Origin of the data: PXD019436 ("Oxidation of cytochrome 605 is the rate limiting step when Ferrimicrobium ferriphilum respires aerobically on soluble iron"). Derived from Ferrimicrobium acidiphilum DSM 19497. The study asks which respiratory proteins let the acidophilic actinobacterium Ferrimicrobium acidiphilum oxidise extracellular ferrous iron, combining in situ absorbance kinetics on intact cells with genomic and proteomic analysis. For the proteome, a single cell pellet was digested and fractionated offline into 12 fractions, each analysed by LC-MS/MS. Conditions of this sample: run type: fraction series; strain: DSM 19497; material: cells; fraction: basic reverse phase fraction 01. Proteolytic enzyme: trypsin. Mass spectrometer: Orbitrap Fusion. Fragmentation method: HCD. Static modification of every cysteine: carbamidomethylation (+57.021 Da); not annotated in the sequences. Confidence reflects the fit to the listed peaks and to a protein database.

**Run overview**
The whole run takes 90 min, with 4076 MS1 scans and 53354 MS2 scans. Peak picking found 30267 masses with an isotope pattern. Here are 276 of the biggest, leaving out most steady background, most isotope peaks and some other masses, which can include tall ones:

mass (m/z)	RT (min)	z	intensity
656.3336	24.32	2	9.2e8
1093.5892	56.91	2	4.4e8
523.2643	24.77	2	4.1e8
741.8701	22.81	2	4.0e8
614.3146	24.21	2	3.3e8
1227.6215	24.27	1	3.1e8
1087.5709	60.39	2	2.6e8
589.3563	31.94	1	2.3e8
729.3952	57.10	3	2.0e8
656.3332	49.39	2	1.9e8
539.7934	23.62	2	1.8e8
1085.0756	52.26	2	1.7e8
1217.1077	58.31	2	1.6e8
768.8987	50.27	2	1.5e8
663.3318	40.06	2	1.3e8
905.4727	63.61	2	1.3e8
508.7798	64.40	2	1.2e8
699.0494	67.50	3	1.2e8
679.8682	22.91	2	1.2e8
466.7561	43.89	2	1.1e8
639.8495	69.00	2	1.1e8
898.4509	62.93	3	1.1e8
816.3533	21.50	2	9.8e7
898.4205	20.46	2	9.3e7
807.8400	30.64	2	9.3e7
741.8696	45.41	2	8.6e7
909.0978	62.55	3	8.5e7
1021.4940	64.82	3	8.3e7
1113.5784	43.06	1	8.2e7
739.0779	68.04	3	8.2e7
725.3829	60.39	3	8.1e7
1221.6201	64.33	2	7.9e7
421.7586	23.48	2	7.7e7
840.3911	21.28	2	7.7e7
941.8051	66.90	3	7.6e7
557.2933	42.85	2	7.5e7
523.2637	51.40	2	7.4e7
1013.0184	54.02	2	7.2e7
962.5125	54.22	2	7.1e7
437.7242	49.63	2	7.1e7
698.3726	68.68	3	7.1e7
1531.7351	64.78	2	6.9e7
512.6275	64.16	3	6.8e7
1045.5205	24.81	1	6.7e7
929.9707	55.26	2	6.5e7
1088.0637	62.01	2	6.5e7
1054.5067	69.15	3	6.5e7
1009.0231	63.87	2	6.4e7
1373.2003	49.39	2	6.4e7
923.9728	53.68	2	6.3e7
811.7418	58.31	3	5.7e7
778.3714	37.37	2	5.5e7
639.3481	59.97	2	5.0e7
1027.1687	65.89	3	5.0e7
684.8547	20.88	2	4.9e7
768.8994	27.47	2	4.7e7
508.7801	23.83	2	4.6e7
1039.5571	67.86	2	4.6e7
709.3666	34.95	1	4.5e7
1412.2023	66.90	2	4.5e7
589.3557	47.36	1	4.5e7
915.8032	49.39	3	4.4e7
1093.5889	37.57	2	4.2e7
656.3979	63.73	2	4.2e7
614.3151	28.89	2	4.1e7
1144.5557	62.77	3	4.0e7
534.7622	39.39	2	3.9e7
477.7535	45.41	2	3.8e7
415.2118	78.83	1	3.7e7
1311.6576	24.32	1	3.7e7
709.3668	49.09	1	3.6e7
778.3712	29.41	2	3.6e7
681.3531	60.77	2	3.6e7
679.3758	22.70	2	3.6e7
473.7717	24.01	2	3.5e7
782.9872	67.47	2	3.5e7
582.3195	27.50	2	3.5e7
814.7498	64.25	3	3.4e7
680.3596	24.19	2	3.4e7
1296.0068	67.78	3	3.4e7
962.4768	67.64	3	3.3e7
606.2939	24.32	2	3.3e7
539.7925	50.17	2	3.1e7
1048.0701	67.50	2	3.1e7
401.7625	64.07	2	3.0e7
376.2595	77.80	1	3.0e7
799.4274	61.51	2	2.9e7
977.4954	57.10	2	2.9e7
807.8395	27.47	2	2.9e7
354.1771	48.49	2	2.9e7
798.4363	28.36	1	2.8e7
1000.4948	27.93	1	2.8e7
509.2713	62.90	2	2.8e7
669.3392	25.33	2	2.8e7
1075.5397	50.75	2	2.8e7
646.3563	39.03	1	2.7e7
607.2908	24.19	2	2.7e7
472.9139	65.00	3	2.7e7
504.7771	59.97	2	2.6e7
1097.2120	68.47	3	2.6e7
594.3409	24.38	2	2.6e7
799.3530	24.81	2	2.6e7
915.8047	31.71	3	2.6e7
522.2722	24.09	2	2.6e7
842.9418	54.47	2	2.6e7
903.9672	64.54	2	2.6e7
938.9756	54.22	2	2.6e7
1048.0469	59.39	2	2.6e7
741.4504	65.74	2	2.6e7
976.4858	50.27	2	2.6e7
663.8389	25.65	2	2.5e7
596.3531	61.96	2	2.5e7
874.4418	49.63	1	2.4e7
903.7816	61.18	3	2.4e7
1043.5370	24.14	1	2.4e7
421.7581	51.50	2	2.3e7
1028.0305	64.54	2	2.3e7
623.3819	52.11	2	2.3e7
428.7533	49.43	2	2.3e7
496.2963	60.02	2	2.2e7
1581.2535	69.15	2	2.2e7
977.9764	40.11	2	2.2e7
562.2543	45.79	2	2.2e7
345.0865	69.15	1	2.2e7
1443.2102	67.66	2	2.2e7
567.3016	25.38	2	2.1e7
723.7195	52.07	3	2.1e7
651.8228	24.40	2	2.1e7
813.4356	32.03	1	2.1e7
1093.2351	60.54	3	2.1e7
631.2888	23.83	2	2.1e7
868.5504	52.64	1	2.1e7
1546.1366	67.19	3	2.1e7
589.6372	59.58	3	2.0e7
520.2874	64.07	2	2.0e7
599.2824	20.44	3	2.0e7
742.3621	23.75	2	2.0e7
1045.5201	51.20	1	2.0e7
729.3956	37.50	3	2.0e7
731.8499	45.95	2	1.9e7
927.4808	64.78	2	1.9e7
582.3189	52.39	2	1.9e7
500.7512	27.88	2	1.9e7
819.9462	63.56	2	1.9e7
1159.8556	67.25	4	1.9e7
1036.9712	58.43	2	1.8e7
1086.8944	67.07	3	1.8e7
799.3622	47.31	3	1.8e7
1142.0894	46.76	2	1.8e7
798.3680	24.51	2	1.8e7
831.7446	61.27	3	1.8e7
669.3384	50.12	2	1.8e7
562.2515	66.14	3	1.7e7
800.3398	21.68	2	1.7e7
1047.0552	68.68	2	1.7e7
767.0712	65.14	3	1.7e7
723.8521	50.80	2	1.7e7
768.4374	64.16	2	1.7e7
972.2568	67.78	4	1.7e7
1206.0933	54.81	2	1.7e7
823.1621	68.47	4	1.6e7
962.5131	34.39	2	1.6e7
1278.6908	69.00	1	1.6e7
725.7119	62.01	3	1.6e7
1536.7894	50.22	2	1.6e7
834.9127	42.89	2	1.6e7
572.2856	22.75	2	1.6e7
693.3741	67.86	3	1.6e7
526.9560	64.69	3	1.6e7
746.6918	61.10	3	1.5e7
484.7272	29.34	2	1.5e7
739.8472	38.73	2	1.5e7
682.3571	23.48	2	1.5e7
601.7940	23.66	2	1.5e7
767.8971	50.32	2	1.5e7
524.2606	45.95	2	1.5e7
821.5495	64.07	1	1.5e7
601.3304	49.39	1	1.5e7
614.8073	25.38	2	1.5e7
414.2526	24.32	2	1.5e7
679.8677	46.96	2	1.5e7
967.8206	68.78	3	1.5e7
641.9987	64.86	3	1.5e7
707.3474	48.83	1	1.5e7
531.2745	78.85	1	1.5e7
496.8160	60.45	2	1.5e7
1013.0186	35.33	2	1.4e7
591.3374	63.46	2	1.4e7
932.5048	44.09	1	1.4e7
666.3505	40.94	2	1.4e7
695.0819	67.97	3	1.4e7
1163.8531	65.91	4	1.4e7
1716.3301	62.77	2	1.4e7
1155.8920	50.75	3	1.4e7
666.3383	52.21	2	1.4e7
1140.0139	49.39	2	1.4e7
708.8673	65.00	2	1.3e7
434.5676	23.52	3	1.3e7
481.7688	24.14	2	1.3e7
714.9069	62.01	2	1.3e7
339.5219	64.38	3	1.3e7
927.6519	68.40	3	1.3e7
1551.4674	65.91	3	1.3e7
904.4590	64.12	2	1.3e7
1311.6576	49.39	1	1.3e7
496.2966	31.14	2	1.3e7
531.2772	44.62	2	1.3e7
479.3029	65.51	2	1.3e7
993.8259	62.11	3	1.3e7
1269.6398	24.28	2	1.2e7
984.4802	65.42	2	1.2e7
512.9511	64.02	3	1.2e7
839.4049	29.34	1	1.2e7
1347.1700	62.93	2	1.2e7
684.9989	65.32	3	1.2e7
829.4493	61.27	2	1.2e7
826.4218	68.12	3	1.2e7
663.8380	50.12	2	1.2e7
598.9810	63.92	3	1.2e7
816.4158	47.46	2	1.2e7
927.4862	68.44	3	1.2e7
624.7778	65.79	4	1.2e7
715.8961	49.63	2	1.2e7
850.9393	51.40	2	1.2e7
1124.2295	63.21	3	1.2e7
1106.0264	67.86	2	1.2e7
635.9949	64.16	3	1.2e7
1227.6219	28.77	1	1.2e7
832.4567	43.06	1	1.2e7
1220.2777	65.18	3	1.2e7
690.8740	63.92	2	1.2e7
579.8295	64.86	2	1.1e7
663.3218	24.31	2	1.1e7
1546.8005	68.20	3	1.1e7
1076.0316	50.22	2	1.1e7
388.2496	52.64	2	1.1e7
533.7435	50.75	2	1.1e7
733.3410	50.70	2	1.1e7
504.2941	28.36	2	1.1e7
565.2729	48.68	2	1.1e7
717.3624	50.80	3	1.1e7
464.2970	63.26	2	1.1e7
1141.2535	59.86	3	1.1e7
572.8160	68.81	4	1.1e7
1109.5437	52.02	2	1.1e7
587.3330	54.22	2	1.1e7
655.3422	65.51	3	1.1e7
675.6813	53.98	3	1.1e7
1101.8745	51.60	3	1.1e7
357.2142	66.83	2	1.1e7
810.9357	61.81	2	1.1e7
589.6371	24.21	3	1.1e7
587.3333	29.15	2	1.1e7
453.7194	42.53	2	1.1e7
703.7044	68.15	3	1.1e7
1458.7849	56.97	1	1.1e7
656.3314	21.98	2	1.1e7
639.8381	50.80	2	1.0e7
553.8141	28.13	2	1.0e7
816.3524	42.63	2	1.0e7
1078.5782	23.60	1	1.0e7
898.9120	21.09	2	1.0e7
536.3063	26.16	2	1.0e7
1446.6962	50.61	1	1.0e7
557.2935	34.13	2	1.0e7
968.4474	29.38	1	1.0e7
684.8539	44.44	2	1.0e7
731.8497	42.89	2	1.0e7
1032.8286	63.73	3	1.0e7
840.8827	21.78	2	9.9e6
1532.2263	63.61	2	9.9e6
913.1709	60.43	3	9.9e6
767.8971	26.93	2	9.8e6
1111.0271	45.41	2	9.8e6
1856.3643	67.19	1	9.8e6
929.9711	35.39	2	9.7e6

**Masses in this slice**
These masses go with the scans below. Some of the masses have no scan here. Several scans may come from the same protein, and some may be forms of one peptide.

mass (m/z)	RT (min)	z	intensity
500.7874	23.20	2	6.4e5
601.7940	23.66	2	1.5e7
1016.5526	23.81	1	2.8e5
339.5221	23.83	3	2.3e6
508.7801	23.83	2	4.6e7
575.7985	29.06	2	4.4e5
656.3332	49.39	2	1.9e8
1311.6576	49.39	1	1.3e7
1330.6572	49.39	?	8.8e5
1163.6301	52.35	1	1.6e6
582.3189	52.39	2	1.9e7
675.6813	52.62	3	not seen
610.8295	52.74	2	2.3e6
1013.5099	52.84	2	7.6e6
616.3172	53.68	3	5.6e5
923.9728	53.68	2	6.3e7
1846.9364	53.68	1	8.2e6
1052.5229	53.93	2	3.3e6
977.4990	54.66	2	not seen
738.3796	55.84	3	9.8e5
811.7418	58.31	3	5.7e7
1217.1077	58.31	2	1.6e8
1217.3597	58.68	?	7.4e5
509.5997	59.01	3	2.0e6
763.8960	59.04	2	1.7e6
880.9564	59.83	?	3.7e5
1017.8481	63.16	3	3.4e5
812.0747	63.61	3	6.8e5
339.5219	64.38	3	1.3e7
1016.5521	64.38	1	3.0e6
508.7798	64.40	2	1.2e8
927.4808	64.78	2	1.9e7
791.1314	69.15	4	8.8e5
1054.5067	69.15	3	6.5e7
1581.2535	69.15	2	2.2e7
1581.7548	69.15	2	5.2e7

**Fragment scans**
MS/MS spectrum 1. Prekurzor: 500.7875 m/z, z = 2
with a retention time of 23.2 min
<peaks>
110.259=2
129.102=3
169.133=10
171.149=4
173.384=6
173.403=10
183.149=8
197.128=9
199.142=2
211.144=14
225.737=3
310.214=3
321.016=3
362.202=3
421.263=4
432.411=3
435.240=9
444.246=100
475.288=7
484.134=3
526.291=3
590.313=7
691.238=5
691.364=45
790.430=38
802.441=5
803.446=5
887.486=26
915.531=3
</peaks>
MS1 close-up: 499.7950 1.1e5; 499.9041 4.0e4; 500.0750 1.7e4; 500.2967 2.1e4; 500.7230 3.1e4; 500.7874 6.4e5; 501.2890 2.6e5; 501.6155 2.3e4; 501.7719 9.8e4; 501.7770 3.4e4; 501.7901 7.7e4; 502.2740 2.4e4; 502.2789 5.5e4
Candidate: LPVTDLSQK
Confidence: 0.99
Also possible: none close
Source protein: Periplasmic oligopeptide-binding protein (oppA, A0A0D8FXN5)
Fragment ions: y1-H2O (129.102), int. PV-CO (169.133), a2 (183.149), int. PV (197.128), b2 (211.144), b3 (310.214), y3 (362.202), y8-H2O++ (435.240), y8++ (444.246), y4 (475.288), b5 (526.291), y5 (590.313), y6 (691.364), y7 (790.430), y8 (887.486)

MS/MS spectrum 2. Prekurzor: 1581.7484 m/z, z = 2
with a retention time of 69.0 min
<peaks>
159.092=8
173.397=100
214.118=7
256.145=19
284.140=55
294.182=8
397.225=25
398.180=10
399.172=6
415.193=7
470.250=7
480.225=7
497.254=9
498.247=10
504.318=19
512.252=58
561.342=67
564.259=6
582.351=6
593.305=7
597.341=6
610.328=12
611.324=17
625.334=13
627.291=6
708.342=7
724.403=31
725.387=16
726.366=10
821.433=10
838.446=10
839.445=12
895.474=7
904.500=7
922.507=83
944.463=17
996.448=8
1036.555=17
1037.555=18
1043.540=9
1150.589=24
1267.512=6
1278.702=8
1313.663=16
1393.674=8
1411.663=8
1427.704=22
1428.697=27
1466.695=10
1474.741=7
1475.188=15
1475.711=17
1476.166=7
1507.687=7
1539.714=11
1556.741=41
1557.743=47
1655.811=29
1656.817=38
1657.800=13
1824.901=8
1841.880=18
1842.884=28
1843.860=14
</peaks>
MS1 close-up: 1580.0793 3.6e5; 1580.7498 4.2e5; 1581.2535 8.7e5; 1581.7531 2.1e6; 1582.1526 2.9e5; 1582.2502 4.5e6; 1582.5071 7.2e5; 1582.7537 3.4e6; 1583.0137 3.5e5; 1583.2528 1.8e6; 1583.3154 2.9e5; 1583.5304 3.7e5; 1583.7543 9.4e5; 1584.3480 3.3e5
Candidate: VNPWIDLGFDYWVEN[+0.9840]YNNPTYGPLFK
Confidence: 0.35
Also possible: none close
Source protein: Periplasmic oligopeptide-binding protein (oppA, A0A0D8FXN5), if the peptide is right
Fragment ions: imm(W) (159.092), b2 (214.118), int. PW-CO (256.145), int. PW (284.140), y2 (294.182), int. PWI (397.225), b4-NH3 (480.225), b4 (497.254), y4 (504.318), int. PWID (512.252), y5 (561.342), b5-NH3 (593.305), b5 (610.328), int. PWIDL (625.334), b6-NH3 (708.342), y6 (724.403), b7-NH3 (821.433), b7 (838.446), b8 (895.474), y8-H2O (904.500), y8 (922.507), y9 (1036.555), y9 13C (1037.555), y10 (1150.589), y11 (1313.663), y12-NH3 (1411.663), y12 (1428.697), y24-NH3++ (1466.695), y24++ (1475.188), y13-H2O (1539.714), y13 (1557.743), y14 (1656.817), y15 (1842.884)

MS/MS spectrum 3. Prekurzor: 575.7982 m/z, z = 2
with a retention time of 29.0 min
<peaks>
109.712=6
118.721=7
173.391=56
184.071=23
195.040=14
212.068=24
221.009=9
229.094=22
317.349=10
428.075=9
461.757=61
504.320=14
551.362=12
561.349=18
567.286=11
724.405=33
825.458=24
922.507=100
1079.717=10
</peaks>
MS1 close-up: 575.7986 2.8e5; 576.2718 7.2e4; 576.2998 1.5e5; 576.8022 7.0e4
Candidate: NNPTYGPLFK
Confidence: 0.99
Also possible: none close
Source protein: Periplasmic oligopeptide-binding protein (oppA, A0A0D8FXN5)
Fragment ions: b2-NH3 (212.068), b2 (229.094), y8++ (461.757), y4 (504.320), p-NH3++ (567.286), y6 (724.405), y7 (825.458), y8 (922.507)

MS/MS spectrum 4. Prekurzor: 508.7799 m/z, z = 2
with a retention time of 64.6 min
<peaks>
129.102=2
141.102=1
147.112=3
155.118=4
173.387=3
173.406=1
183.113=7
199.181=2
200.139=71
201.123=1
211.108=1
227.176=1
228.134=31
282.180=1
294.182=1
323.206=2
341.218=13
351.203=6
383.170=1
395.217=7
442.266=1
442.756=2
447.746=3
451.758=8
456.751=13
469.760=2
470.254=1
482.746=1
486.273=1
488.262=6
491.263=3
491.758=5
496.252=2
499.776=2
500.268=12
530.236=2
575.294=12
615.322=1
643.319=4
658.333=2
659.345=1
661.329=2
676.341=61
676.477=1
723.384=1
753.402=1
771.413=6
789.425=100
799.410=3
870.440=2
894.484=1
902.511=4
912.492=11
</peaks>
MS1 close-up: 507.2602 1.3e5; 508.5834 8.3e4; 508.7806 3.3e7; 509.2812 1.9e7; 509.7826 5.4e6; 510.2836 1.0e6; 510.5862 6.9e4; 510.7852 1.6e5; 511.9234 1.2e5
Candidate: NLLTSHGFK
Confidence: 0.99
Also possible: none close
Source protein: Periplasmic oligopeptide-binding protein (oppA, A0A0D8FXN5)
Fragment ions: y1-H2O (129.102), y1 (147.112), int. LL-CO (199.181), a2 (200.139), b2-NH3 (211.108), int. LL (227.176), b2 (228.134), y2 (294.182), b3-H2O (323.206), b3 (341.218), y3 (351.203), int. TSHG (383.170), y7++ (395.217), b4 (442.266), y8-H2O++ (442.756), y8++ (451.758), y4-H2O (470.254), y4 (488.262), p-H2O++ (499.776), p-NH3++ (500.268), y5 (575.294), y6-H2O (658.333), y6 (676.341), b7 (723.384), y7-H2O (771.413), y7 (789.425), b8 (870.440), y8 (902.511)

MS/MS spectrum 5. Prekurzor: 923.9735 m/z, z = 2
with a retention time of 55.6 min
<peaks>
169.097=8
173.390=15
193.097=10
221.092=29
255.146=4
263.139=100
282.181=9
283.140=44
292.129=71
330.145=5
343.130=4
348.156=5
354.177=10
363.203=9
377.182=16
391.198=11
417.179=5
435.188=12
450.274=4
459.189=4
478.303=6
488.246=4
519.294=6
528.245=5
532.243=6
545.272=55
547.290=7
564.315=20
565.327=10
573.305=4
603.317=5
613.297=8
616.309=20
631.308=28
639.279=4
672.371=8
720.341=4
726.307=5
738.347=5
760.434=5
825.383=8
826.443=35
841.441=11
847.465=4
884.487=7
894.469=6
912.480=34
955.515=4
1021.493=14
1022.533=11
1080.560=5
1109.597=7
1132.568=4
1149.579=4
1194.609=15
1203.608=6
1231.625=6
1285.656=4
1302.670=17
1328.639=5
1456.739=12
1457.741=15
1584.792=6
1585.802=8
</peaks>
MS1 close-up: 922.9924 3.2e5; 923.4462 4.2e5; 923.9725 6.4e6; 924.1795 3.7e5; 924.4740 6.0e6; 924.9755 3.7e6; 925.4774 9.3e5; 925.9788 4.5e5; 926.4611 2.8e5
Candidate: GYAVPSYSPVPLAPANPF
Confidence: 0.99
Also possible: none close
Source protein: Periplasmic oligopeptide-binding protein (oppA, A0A0D8FXN5)
Fragment ions: int. AP (169.097), a2 (193.097), b2 (221.092), y2 (263.139), int. PLA (282.181), int. PAN (283.140), b3 (292.129), int. PSY-H2O (330.145), int. PSY (348.156), int. APAN (354.177), a4 (363.203), y3 (377.182), b4 (391.198), int. PSYS (435.188), int. PLAPA (450.274), int. PVPLA (478.303), b5 (488.246), y5-NH3 (528.245), int. PSYSP (532.243), y5 (545.272), int. PLAPAN (564.315), y6 (616.309), int. PSYSPV (631.308), b7-H2O (720.341), b7 (738.347), b8 (825.383), y8 (826.443), b10 (1021.493), y11 (1109.597), b12 (1231.625), b13 (1302.670), y14 (1456.739), y14 13C (1457.741), b16 (1584.792), b16 13C (1585.802)

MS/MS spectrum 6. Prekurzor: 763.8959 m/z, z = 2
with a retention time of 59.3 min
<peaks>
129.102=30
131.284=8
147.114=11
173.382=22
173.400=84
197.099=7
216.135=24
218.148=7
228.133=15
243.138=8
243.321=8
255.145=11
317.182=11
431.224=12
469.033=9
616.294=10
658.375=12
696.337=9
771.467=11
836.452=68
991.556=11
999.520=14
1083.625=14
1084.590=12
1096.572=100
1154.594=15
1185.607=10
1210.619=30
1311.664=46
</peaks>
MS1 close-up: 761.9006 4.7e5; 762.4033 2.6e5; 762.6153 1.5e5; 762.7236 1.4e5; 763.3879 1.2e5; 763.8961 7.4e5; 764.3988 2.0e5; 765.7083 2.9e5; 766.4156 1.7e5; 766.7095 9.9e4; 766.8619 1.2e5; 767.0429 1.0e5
Candidate: SKTNPYPYSVTAAK
Confidence: 0.99
Also possible: none close
Source protein: Periplasmic oligopeptide-binding protein (oppA, A0A0D8FXN5)
Fragment ions: y1-H2O (129.102), y1 (147.114), b2 (216.135), y2 (218.148), b3 (317.182), b4 (431.224), y8 (836.452), y9 (999.520), y10 (1096.572), y11 (1210.619), y12 (1311.664)

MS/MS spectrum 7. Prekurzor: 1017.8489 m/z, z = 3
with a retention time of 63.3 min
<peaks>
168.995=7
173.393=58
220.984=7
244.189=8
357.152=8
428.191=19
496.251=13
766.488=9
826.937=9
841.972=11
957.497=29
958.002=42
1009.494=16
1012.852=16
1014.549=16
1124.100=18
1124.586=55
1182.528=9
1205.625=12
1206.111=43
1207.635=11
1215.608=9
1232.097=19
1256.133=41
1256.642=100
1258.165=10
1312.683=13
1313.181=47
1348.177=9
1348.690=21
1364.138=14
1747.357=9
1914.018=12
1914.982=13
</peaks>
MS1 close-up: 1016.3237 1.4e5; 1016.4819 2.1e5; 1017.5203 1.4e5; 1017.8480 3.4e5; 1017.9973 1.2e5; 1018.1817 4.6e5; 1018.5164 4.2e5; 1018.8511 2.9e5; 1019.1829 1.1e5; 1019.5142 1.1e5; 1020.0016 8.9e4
Candidate: AGNNAITYGYLPVTDLSQKSYVESIGYK
Confidence: 0.60
Also possible: none close
Source protein: Periplasmic oligopeptide-binding protein (oppA, A0A0D8FXN5), if the peptide is right
Fragment ions: b4 (357.152), b5 (428.191), y17++ (957.497), y17++ 13C (958.002), y20++ (1124.100), y21++ (1205.625), y22++ (1256.133), y22++ 13C (1256.642), y23++ (1312.683), y24++ (1348.177), y24++ 13C (1348.690), y17 (1914.018)

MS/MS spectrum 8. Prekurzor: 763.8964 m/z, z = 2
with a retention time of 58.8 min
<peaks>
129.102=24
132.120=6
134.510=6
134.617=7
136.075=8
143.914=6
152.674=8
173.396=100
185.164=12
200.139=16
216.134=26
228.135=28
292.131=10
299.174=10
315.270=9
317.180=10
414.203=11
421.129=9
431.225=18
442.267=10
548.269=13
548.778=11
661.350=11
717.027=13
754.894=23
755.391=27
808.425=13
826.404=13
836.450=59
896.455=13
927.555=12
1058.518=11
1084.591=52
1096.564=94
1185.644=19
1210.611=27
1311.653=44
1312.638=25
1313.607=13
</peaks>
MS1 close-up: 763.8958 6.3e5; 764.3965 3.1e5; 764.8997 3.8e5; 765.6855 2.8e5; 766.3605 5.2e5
The same precursor as scan 6 and at about the same time. Recurring here: scan 6's b2, b3, b4, y8, y10, y11 and y12.
Candidate: SKTNPYPYSVTAAK
Confidence: 0.90
Also possible: none close
Source protein: Periplasmic oligopeptide-binding protein (oppA, A0A0D8FXN5)
Fragment ions: y1-H2O (129.102), imm(Y) (136.075), y2-H2O (200.139), b2 (216.134), b3-H2O (299.174), b3 (317.180), b4 (431.225), int. PYSVT (548.269), p-H2O++ (754.894), p-H2O++ 13C (755.391), y8 (836.450), y10 (1096.564), y11 (1210.611), y12 (1311.653)

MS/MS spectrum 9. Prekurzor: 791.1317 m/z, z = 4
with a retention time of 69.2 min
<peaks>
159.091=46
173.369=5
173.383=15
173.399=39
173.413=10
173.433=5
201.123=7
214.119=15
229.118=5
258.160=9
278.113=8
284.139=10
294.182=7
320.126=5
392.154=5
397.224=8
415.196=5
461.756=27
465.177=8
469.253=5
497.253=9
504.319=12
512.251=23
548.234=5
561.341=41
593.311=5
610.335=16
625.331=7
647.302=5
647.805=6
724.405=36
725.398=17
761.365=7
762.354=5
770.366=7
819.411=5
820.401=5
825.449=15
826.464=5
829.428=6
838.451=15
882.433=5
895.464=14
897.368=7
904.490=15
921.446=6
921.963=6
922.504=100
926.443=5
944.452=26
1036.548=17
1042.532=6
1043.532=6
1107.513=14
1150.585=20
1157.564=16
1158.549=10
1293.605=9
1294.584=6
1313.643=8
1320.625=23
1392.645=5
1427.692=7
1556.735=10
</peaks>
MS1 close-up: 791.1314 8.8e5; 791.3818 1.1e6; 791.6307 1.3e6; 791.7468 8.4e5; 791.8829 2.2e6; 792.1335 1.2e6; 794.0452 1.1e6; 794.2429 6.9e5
Compared with scan 3, this peptide measures about 2010.92 Da heavier. Shared peaks include that scan's y4, y6, y7, y8 and y8++.
Candidate: VNPWIDLGFDYWVENYNNPTYGPLFK
Confidence: 0.99
Also possible: none close
Source protein: Periplasmic oligopeptide-binding protein (oppA, A0A0D8FXN5)
Fragment ions: imm(W) (159.091), int. ID-CO (201.123), b2 (214.119), int. ID (229.118), int. NY (278.113), int. PW (284.139), y2 (294.182), int. GFD (320.126), int. NYN (392.154), int. PWI (397.224), int. WID (415.196), y8++ (461.756), int. DYW (465.177), a4 (469.253), b4 (497.253), y4 (504.319), int. PWID (512.251), y5 (561.341), b5-NH3 (593.311), b5 (610.335), int. PWIDL (625.331), y6 (724.405), y13-NH3++ (770.366), y14-H2O++ (819.411), y7 (825.449), b7 (838.451), b8 (895.464), y8-H2O (904.490), y15++ (921.446), y8 (922.504), y9 (1036.548), b9 (1042.532), b9 13C (1043.532), y10 (1150.585), b10 (1157.564), y11 (1313.643), b11 (1320.625), y12 (1427.692), y13 (1556.735)

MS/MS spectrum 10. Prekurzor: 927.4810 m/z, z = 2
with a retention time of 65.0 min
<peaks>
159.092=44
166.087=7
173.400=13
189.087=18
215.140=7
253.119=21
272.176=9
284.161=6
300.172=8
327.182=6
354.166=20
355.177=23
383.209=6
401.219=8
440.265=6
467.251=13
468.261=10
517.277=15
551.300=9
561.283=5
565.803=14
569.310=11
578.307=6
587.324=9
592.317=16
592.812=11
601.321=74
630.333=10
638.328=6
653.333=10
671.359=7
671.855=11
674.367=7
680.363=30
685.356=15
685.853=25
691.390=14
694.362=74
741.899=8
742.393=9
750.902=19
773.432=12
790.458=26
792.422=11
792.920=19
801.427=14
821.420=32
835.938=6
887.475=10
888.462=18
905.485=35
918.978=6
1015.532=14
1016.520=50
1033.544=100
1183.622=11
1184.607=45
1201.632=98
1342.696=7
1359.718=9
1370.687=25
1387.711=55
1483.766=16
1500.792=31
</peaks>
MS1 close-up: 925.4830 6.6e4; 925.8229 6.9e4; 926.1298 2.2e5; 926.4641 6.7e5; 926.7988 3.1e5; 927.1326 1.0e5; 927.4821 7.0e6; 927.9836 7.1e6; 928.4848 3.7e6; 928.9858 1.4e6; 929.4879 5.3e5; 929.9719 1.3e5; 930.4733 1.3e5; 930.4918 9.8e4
Candidate: QALQHLVDQPAWITSF
Confidence: 0.99
Also possible: none close
Source protein: Periplasmic oligopeptide-binding protein (oppA, A0A0D8FXN5)
Fragment ions: imm(W) (159.092), y1 (166.087), int. TS (189.087), int. IT (215.140), y2 (253.119), int. WI-CO (272.176), int. WI (300.172), y3 (354.166), int. PAW (355.177), int. WIT-H2O (383.209), int. WIT (401.219), y4 (467.251), int. PAWI (468.261), b9++ (517.277), b5-NH3 (561.283), b10++ (565.803), int. PAWIT (569.310), b5 (578.307), b11-H2O++ (592.317), b11-NH3++ (592.812), b11++ (601.321), y5 (653.333), b6-NH3 (674.367), b12-H2O++ (685.356), b12-NH3++ (685.853), b6 (691.390), b12++ (694.362), b13-H2O++ (741.899), b13-NH3++ (742.393), b13++ (750.902), b7-NH3 (773.432), b7 (790.458), b14-H2O++ (792.422), b14-NH3++ (792.920), b14++ (801.427), y7 (821.420), b15-H2O++ (835.938), b8-H2O (887.475), b8-NH3 (888.462), b8 (905.485), b9-H2O (1015.532), b9-NH3 (1016.520), b9 (1033.544), b11-H2O (1183.622), b11-NH3 (1184.607), b11 (1201.632), a12 (1359.718), b12-NH3 (1370.687), b12 (1387.711), b13-NH3 (1483.766), b13 (1500.792)

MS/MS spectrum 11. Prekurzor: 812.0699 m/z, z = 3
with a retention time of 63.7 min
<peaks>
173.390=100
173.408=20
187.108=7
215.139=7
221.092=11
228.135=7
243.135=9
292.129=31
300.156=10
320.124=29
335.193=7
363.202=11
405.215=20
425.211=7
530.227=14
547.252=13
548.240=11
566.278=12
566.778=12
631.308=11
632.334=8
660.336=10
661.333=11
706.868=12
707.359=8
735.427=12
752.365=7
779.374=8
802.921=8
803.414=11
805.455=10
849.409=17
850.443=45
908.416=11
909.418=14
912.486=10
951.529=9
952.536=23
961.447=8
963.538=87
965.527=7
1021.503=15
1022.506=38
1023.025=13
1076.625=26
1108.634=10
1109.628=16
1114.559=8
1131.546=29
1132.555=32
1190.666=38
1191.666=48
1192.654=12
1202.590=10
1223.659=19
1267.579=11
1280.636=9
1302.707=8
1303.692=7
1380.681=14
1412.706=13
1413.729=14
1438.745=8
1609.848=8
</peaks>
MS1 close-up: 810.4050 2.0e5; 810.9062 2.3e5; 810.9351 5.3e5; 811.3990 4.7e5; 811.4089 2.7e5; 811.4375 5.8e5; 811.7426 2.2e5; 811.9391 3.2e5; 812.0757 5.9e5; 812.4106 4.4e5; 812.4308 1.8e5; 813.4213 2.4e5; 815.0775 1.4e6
Candidate: no peptide assigned

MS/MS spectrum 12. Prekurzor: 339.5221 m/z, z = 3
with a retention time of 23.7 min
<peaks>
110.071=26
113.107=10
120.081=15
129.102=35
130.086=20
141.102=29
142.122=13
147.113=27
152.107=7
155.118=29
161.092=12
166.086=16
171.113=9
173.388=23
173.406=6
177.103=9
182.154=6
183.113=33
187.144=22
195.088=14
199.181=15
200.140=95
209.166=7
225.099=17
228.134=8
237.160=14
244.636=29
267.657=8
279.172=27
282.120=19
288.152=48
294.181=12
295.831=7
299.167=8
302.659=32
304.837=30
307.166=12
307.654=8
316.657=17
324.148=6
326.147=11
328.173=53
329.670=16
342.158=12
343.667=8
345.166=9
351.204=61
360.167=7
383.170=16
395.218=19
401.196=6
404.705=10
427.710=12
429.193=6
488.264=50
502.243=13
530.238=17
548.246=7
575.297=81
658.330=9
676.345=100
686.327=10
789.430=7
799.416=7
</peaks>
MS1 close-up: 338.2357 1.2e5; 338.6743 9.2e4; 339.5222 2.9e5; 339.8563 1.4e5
The same neutral mass as scan 4, in a different charge state, but 41 min earlier. The peaks in common include scan 4's y1, y2, y3, y4, y5, y6, y7 and y7++.
Candidate: NLLTSHGFK
Confidence: 0.99
Also possible: none close
Source protein: Periplasmic oligopeptide-binding protein (oppA, A0A0D8FXN5)
Fragment ions: imm(H) (110.071), imm(F) (120.081), y1-H2O (129.102), y1-NH3 (130.086), y1 (147.113), int. HG (195.088), a2 (200.140), int. SH (225.099), b2 (228.134), y4++ (244.636), int. SHG (282.120), y5++ (288.152), y2 (294.181), int. TSH (326.147), y6-H2O++ (329.670), int. HGF (342.158), y3 (351.204), int. TSHG (383.170), y7++ (395.218), int. SHGF (429.193), y4 (488.264), y5 (575.297), y6-H2O (658.330), y6 (676.345), y7 (789.430)

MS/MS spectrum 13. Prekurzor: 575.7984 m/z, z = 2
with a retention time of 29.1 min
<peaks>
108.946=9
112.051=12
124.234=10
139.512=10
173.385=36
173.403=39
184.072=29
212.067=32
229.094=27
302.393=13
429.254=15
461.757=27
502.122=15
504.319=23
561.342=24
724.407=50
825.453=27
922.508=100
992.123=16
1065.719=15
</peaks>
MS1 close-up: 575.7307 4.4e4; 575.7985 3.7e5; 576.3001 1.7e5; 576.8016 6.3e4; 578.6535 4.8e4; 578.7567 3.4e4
Same precursor as scan 3 and at about the same time. Recurring here: scan 3's b2, y4, y6, y7, y8 and y8++.
Candidate: NNPTYGPLFK
Confidence: 0.99
Also possible: none close
Source protein: Periplasmic oligopeptide-binding protein (oppA, A0A0D8FXN5)
Fragment ions: b2-NH3 (212.067), b2 (229.094), y8++ (461.757), y4 (504.319), y5 (561.342), y6 (724.407), y7 (825.453), y8 (922.508)

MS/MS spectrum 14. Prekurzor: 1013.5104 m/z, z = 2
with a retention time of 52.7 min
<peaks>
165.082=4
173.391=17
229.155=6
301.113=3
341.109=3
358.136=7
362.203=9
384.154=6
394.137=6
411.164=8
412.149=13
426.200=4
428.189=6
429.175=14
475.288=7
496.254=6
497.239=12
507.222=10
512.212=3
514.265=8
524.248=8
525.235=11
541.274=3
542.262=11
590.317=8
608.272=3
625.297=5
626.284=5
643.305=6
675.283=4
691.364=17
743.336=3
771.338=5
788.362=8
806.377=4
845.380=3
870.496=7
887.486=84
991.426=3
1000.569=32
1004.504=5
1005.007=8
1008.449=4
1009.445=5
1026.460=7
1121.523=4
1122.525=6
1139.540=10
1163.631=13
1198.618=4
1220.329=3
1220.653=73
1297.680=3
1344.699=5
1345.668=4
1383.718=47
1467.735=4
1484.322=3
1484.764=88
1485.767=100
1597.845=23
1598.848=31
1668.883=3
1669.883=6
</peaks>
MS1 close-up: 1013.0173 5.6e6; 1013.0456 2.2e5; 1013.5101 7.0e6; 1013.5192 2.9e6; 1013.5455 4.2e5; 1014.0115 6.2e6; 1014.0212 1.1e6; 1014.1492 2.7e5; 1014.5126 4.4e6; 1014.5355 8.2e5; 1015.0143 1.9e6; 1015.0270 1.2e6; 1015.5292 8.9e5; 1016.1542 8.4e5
Against scan 1, the neutral mass is about 1025.45 Da heavier. Shared peaks include scan 1's y3, y4, y5, y6 and y8.
Candidate: AGN[+0.9840]NAITYGYLPVTDLSQK
Confidence: 0.70
Also possible: AGNN[+0.9840]AITYGYLPVTDLSQK [0.25]
Source protein: Periplasmic oligopeptide-binding protein (oppA, A0A0D8FXN5)
Fragment ions, taking the likeliest candidate: int. N[+0.9840]NA (301.113), b4-NH3 (341.109), b4 (358.136), y3 (362.203), int. YGY (384.154), b5-H2O (411.164), b5-NH3 (412.149), b5 (429.175), y4 (475.288), int. YGYL (497.239), a6 (514.265), b6-H2O (524.248), b6-NH3 (525.235), b6 (542.262), y5 (590.317), b7-H2O (625.297), b7-NH3 (626.284), b7 (643.305), y6 (691.364), b8-H2O (788.362), b8 (806.377), b9-H2O (845.380), y8 (887.486), y9 (1000.569), p-H2O++ (1004.504), p-NH3++ (1005.007), b10-H2O (1008.449), b10-H2O 13C (1009.445), b10 (1026.460), b11-H2O (1121.523), b11 (1139.540), y10 (1163.631), y11 (1220.653), y12 (1383.718), y13-NH3 (1467.735), y13 (1484.764), y13 13C (1485.767), y14 (1597.845), y14 13C (1598.848), y15 (1668.883)

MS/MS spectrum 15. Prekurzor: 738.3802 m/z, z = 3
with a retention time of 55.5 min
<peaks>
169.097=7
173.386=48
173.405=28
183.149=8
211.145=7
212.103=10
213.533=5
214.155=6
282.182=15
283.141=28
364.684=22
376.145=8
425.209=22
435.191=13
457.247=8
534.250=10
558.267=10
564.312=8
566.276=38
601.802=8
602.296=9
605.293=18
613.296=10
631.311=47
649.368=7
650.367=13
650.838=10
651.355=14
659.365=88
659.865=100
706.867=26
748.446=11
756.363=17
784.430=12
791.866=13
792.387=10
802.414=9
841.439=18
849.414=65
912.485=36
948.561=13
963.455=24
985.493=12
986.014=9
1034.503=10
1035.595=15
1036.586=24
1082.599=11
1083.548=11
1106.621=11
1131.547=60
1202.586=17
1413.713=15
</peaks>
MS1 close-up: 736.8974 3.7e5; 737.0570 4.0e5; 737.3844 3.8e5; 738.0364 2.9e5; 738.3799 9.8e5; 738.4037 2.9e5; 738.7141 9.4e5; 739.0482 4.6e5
Candidate: AVPSYSPVPLAPANPFADANSK
Confidence: 0.90
Also possible: none close
Source protein: Periplasmic oligopeptide-binding protein (oppA, A0A0D8FXN5)
Fragment ions: int. PLA (282.182), int. PAN (283.141), y8++ (425.209), int. PSYS (435.191), y5 (534.250), int. PLAPAN (564.312), y11++ (566.276), y12++ (601.802), b6 (605.293), int. PSYSPV (631.311), y14++ (706.867), y8 (849.414), y9 (963.455), y10 (1034.503), b11 (1082.599), y11 (1131.547), y12 (1202.586)

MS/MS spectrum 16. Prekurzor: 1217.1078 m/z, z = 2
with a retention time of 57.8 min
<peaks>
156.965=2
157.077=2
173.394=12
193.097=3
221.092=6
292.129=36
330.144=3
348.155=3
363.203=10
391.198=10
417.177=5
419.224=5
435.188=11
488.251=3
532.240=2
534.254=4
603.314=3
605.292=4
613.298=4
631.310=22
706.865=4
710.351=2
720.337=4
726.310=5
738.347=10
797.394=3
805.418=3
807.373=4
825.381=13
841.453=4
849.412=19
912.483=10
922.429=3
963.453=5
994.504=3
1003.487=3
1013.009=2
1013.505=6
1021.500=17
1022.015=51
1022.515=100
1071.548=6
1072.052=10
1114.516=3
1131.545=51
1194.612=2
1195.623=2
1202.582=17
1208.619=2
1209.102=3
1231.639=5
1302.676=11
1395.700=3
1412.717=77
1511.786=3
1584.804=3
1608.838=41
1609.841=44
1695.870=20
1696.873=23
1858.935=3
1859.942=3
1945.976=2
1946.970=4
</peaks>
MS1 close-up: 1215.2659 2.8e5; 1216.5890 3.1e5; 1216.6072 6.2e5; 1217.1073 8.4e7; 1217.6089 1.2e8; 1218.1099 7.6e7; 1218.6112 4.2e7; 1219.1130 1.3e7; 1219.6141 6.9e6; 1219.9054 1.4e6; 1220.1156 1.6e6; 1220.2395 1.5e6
Relative to scan 15, the neutral mass is about 220.08 Da heavier. Recurring here: that scan's y5, y8, y9, y11, y12 and y14++. Moved by the same mass: that scan's b6 to 825.381 (b8 here), b11 to 1302.676 (b13 here).
Candidate: GYAVPSYSPVPLAPANPFADANSK
Confidence: 0.99
Also possible: none close
Source protein: Periplasmic oligopeptide-binding protein (oppA, A0A0D8FXN5)
Fragment ions: a2 (193.097), b2 (221.092), b3 (292.129), int. PSY-H2O (330.144), int. PSY (348.155), a4 (363.203), b4 (391.198), y4 (419.224), int. PSYS (435.188), b5 (488.251), int. PSYSP (532.240), y5 (534.254), y6 (605.292), int. PSYSPV (631.310), y14++ (706.865), a7 (710.351), b7-H2O (720.337), b7 (738.347), b8-H2O (807.373), b8 (825.381), y8 (849.412), b9 (922.429), y9 (963.453), b10-H2O (1003.487), y20-H2O++ (1013.009), y20-NH3++ (1013.505), b10 (1021.500), y20++ (1022.015), y20++ 13C (1022.515), y21++ (1071.548), y21++ 13C (1072.052), y11-NH3 (1114.516), y11 (1131.545), y12 (1202.582), b12 (1231.639), b13 (1302.676), y14-NH3 (1395.700), y14 (1412.717), y15 (1511.786), b16 (1584.804), y16 (1608.838), y16 13C (1609.841), y17 (1695.870), y17 13C (1696.873), y18 (1858.935), y18 13C (1859.942), y19 (1945.976), y19 13C (1946.970)

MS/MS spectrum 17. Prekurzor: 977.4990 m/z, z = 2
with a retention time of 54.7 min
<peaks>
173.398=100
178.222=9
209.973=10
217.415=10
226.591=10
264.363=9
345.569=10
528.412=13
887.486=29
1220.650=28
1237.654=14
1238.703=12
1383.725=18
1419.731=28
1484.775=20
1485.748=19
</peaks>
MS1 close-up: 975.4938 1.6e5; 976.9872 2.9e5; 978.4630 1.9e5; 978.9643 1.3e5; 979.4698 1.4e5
Candidate: GNNAITYGYLPVTDLSQK
Confidence: 0.60
Also possible: none close
Source protein: Periplasmic oligopeptide-binding protein (oppA, A0A0D8FXN5), if the peptide is right
Fragment ions: y8 (887.486), y11 (1220.650), y12 (1383.725), y13 (1484.775)

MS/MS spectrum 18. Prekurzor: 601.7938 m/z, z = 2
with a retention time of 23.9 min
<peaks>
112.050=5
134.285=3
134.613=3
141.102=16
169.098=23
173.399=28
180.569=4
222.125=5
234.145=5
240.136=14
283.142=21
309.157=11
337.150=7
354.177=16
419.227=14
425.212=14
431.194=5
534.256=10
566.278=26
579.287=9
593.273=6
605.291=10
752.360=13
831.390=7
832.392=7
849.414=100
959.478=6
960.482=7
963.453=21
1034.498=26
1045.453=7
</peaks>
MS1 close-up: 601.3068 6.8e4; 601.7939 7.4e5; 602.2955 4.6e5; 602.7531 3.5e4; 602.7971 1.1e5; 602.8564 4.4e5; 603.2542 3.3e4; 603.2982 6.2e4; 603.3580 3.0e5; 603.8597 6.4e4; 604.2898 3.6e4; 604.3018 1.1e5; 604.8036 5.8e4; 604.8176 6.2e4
Compared with scan 15, this peptide measures about 1010.55 Da lighter. Shared peaks include that scan's y5, y8, y8++, y9, y10 and y11++.
Candidate: APANPFADANSK
Confidence: 0.99
Also possible: none close
Source protein: Periplasmic oligopeptide-binding protein (oppA, A0A0D8FXN5)
Fragment ions: a2 (141.102), b2 (169.098), b3-H2O (222.125), y2 (234.145), b3 (240.136), int. PAN (283.142), b4-NH3 (337.150), b4 (354.177), y4 (419.227), y8++ (425.212), int. PFAD (431.194), y5 (534.256), y11++ (566.278), y6 (605.291), y7 (752.360), y8-NH3 (832.392), y8 (849.414), y9 (963.453), y10 (1034.498)

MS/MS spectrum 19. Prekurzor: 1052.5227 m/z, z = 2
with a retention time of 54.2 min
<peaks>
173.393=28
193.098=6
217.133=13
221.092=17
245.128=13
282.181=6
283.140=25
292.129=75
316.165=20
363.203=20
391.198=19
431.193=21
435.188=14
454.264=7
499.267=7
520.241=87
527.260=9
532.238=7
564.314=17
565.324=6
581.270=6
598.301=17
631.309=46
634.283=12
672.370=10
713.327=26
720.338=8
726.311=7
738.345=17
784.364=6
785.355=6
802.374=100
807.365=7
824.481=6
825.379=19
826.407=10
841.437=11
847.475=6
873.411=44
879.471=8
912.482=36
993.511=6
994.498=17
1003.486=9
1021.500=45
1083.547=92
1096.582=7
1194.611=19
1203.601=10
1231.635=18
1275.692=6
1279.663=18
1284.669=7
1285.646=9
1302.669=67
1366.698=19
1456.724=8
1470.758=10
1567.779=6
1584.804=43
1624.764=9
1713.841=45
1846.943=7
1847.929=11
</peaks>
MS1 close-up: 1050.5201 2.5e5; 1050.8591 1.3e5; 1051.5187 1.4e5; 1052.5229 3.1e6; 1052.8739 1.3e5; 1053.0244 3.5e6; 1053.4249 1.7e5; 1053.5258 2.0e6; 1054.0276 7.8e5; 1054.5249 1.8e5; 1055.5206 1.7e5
Against scan 5, the neutral mass is about 257.10 Da heavier. The peaks in common include that scan's b3, b4, b7, b8, b10, b12, b13 and b16. Moved by the same mass: scan 5's y2 to 520.241 (y5 here), y3 to 634.283 (y6 here), y5 to 802.374 (y8 here), y6 to 873.411 (y9 here), y8 to 1083.547 (y11 here).
Candidate: GYAVPSYSPVPLAPANPFADA
Confidence: 0.99
Also possible: none close
Source protein: Periplasmic oligopeptide-binding protein (oppA, A0A0D8FXN5)
Fragment ions: a2 (193.098), int. PF-CO (217.133), b2 (221.092), int. PF (245.128), int. PLA (282.181), int. PAN (283.140), b3 (292.129), int. PFA (316.165), a4 (363.203), b4 (391.198), int. PFAD (431.193), int. PSYS (435.188), y5 (520.241), int. PANPF (527.260), int. PSYSP (532.238), int. PLAPAN (564.314), int. PANPFA (598.301), int. PSYSPV (631.309), y6 (634.283), b7-H2O (720.338), b7 (738.345), y8-H2O (784.364), y8 (802.374), b8-H2O (807.365), b8 (825.379), y9 (873.411), b10-H2O (1003.486), b10 (1021.500), y11 (1083.547), b12 (1231.635), y13 (1279.663), b13-H2O (1284.669), b13 (1302.669), y14 (1366.698), b15 (1470.758), b16-NH3 (1567.779), b16 (1584.804), y17 (1713.841)

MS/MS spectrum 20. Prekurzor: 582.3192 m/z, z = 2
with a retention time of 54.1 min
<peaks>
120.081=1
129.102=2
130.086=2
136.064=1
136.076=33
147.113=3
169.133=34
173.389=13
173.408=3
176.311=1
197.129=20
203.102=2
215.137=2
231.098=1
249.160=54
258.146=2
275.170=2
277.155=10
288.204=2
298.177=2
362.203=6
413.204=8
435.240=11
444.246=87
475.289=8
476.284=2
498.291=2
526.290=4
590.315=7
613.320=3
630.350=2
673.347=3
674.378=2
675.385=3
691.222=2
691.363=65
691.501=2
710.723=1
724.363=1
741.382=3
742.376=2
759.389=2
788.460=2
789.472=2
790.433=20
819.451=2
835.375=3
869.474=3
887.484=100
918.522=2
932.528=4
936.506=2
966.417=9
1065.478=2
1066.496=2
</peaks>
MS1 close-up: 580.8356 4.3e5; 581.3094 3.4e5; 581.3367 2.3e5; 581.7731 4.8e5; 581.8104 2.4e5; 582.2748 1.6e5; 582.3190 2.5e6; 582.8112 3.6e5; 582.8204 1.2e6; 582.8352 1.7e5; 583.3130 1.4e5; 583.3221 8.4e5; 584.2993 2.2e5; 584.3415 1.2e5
Compared with scan 1, the neutral mass is about 163.06 Da heavier. Recurring here: that scan's y3, y4, y5, y6, y7, y8 and y8++.
Candidate: YLPVTDLSQK
Confidence: 0.99
Also possible: none close
Source protein: Periplasmic oligopeptide-binding protein (oppA, A0A0D8FXN5)
Fragment ions: y1-H2O (129.102), y1-NH3 (130.086), imm(Y) (136.076), y1 (147.113), int. PV-CO (169.133), int. PV (197.129), a2 (249.160), y2-NH3 (258.146), y2 (275.170), b2 (277.155), int. PVT (298.177), y3 (362.203), int. PVTD (413.204), y8-H2O++ (435.240), y8++ (444.246), y4 (475.289), int. PVTDL (526.290), y5 (590.315), int. PVTDLS (613.320), y6-H2O (673.347), y6 (691.363), y7 (790.433), y8-H2O (869.474), y8 (887.484)

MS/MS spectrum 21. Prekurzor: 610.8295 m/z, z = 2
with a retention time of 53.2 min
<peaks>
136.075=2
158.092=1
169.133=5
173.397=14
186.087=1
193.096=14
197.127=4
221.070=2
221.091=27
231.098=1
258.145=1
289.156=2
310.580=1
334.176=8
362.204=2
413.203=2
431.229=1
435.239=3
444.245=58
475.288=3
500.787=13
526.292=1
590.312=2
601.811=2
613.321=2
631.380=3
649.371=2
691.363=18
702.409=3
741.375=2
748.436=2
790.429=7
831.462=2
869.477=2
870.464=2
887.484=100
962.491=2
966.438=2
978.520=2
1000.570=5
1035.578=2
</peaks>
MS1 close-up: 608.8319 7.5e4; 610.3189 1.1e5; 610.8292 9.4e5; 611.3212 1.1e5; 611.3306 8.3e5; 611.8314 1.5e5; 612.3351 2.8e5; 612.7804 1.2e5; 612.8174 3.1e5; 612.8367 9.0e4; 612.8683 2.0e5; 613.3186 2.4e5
Against scan 20, the neutral mass is about 57.02 Da heavier. Shared peaks include that scan's y3, y4, y5, y6, y7, y8 and y8++. Shifted by that mass: that scan's b2 to 334.176 (b3 here).
Candidate: GYLPVTDLSQK
Confidence: 0.99
Also possible: none close
Source protein: Periplasmic oligopeptide-binding protein (oppA, A0A0D8FXN5)
Fragment ions: imm(Y) (136.075), int. PV-CO (169.133), a2 (193.096), int. PV (197.127), b2 (221.091), y2-NH3 (258.145), b3 (334.176), y3 (362.204), int. PVTD (413.203), b4 (431.229), y8-H2O++ (435.239), y8++ (444.245), y4 (475.288), y9++ (500.787), y5 (590.312), int. PVTDLS (613.321), y6 (691.363), y7 (790.429), y8-H2O (869.477), y8-NH3 (870.464), y8 (887.484), y9 (1000.570)

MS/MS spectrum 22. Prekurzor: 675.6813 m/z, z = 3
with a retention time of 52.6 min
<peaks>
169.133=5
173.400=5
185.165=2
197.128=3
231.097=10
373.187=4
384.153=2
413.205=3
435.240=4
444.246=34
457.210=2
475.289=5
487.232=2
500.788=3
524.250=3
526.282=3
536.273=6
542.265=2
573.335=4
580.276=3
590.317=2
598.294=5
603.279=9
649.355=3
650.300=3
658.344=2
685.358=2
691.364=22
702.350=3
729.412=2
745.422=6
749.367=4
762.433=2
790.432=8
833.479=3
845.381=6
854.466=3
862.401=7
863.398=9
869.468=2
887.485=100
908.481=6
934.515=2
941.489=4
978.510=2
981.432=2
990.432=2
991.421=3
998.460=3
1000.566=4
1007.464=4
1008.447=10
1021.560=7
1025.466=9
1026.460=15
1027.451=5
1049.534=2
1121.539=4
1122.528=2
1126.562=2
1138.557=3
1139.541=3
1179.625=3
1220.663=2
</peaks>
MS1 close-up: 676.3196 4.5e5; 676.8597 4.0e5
Against scan 21, this peptide measures about 804.38 Da heavier. The peaks in common include scan 21's y4, y5, y6, y7, y8, y8++, y9 and y9++. Moved by the same mass: scan 21's b2 to 1025.466 (b10 here), b3 to 1138.557 (b11 here).
Candidate: AGNNAITYGYLPVTDLSQK
Confidence: 0.90
Also possible: none close
Source protein: Periplasmic oligopeptide-binding protein (oppA, A0A0D8FXN5)
Fragment ions: int. PV-CO (169.133), int. PV (197.128), int. YGY (384.153), int. PVTD (413.205), y8-H2O++ (435.240), y8++ (444.246), y4 (475.289), y9++ (500.788), b6-NH3 (524.250), y5 (590.317), y6 (691.364), y7 (790.432), b9-NH3 (845.381), b9 (862.401), y8-H2O (869.468), y8 (887.485), y9 (1000.566), b10-H2O (1007.464), b10-NH3 (1008.447), b10 (1025.466), b11-NH3 (1121.539), b11 (1138.557), y11 (1220.663)
Further peaks fit a co-eluting peptide: ATSASTALLPEYK, charge 2, m/z 676.36; its peaks: y4 (536.273), y5 (649.355), y7 (833.479), y9 (1021.560), y11 (1179.625)

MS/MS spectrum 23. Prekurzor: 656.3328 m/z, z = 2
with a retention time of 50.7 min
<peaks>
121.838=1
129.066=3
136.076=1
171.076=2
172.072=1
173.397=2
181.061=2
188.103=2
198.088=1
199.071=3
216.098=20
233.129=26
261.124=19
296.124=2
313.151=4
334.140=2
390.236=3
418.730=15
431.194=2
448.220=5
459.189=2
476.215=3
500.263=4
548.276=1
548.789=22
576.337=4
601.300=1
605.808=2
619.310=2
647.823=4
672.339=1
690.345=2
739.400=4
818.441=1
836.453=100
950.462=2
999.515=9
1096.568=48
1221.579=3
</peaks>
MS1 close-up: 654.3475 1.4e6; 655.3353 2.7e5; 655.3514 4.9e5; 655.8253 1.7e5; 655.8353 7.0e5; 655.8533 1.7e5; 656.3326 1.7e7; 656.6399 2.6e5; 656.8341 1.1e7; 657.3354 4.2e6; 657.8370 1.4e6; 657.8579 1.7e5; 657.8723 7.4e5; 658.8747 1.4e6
Compared with scan 6, the neutral mass is about 215.13 Da lighter. Shared peaks include scan 6's y8, y9 and y10. Moved by the same mass: that scan's b4 to 216.098 (b2 here).
Candidate: TNPYPYSVTAAK
Confidence: 0.99
Also possible: none close
Source protein: Periplasmic oligopeptide-binding protein (oppA, A0A0D8FXN5)
Fragment ions: imm(Y) (136.076), a2 (188.103), b2-H2O (198.088), b2-NH3 (199.071), b2 (216.098), int. PY-CO (233.129), int. PY (261.124), b3-NH3 (296.124), b3 (313.151), y4 (390.236), y8++ (418.730), a4 (448.220), b4-NH3 (459.189), b4 (476.215), y9++ (500.263), int. PYSVT (548.276), y10++ (548.789), y6 (576.337), y11++ (605.808), int. PYSVTA (619.310), p-NH3++ (647.823), y7 (739.400), y8-H2O (818.441), y8 (836.453), y9 (999.515), y10 (1096.568)

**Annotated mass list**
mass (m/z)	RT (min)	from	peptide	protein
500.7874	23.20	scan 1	LPVTDLSQK	oppA
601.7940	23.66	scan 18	APANPFADANSK	oppA
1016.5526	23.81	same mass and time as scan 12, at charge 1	NLLTSHGFK	oppA
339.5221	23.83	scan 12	NLLTSHGFK	oppA
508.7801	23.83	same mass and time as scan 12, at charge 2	NLLTSHGFK	oppA
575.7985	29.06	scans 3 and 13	NNPTYGPLFK	oppA
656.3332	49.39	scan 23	TNPYPYSVTAAK	oppA
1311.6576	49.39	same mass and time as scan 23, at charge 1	TNPYPYSVTAAK	oppA
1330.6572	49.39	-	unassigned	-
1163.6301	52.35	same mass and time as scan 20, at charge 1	YLPVTDLSQK	oppA
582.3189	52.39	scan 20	YLPVTDLSQK	oppA
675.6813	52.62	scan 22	AGNNAITYGYLPVTDLSQK	oppA
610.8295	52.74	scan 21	GYLPVTDLSQK	oppA
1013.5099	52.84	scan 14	AGN[+0.9840]NAITYGYLPVTDLSQK (site uncertain)	oppA
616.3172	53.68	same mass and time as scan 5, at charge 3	GYAVPSYSPVPLAPANPF	oppA
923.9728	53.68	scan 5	GYAVPSYSPVPLAPANPF	oppA
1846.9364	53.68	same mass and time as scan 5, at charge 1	GYAVPSYSPVPLAPANPF	oppA
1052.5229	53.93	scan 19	GYAVPSYSPVPLAPANPFADA	oppA
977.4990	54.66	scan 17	GNNAITYGYLPVTDLSQK (uncertain)	oppA, if the peptide is right
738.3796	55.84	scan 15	AVPSYSPVPLAPANPFADANSK	oppA
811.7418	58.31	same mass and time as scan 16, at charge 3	GYAVPSYSPVPLAPANPFADANSK	oppA
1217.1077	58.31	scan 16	GYAVPSYSPVPLAPANPFADANSK	oppA
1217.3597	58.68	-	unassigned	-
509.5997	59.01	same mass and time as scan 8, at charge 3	SKTNPYPYSVTAAK	oppA
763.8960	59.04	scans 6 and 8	SKTNPYPYSVTAAK	oppA
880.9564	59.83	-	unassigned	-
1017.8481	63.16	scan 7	AGNNAITYGYLPVTDLSQKSYVESIGYK (uncertain)	oppA, if the peptide is right
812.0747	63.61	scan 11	unassigned	-
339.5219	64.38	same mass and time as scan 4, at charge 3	NLLTSHGFK	oppA
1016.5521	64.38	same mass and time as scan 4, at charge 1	NLLTSHGFK	oppA
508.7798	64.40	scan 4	NLLTSHGFK	oppA
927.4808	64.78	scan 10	QALQHLVDQPAWITSF	oppA
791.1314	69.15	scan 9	VNPWIDLGFDYWVENYNNPTYGPLFK	oppA
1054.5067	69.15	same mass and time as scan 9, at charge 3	VNPWIDLGFDYWVENYNNPTYGPLFK	oppA
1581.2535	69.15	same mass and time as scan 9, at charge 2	VNPWIDLGFDYWVENYNNPTYGPLFK	oppA
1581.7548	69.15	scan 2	VNPWIDLGFDYWVEN[+0.9840]YNNPTYGPLFK (only a guess)	oppA, if the peptide is right

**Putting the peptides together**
- Scans 1, 3, 4, 5, 6, 8, 9, 10, 12, 13, 14, 15, 16, 18, 19, 20, 21, 22 and 23: 15 peptides of Periplasmic oligopeptide-binding protein (oppA, A0A0D8FXN5). These scans cover residues 314-332, 342-367, 373-388 and 391-435 of its 626 residues. Scans 2, 7 and 17 may belong here too.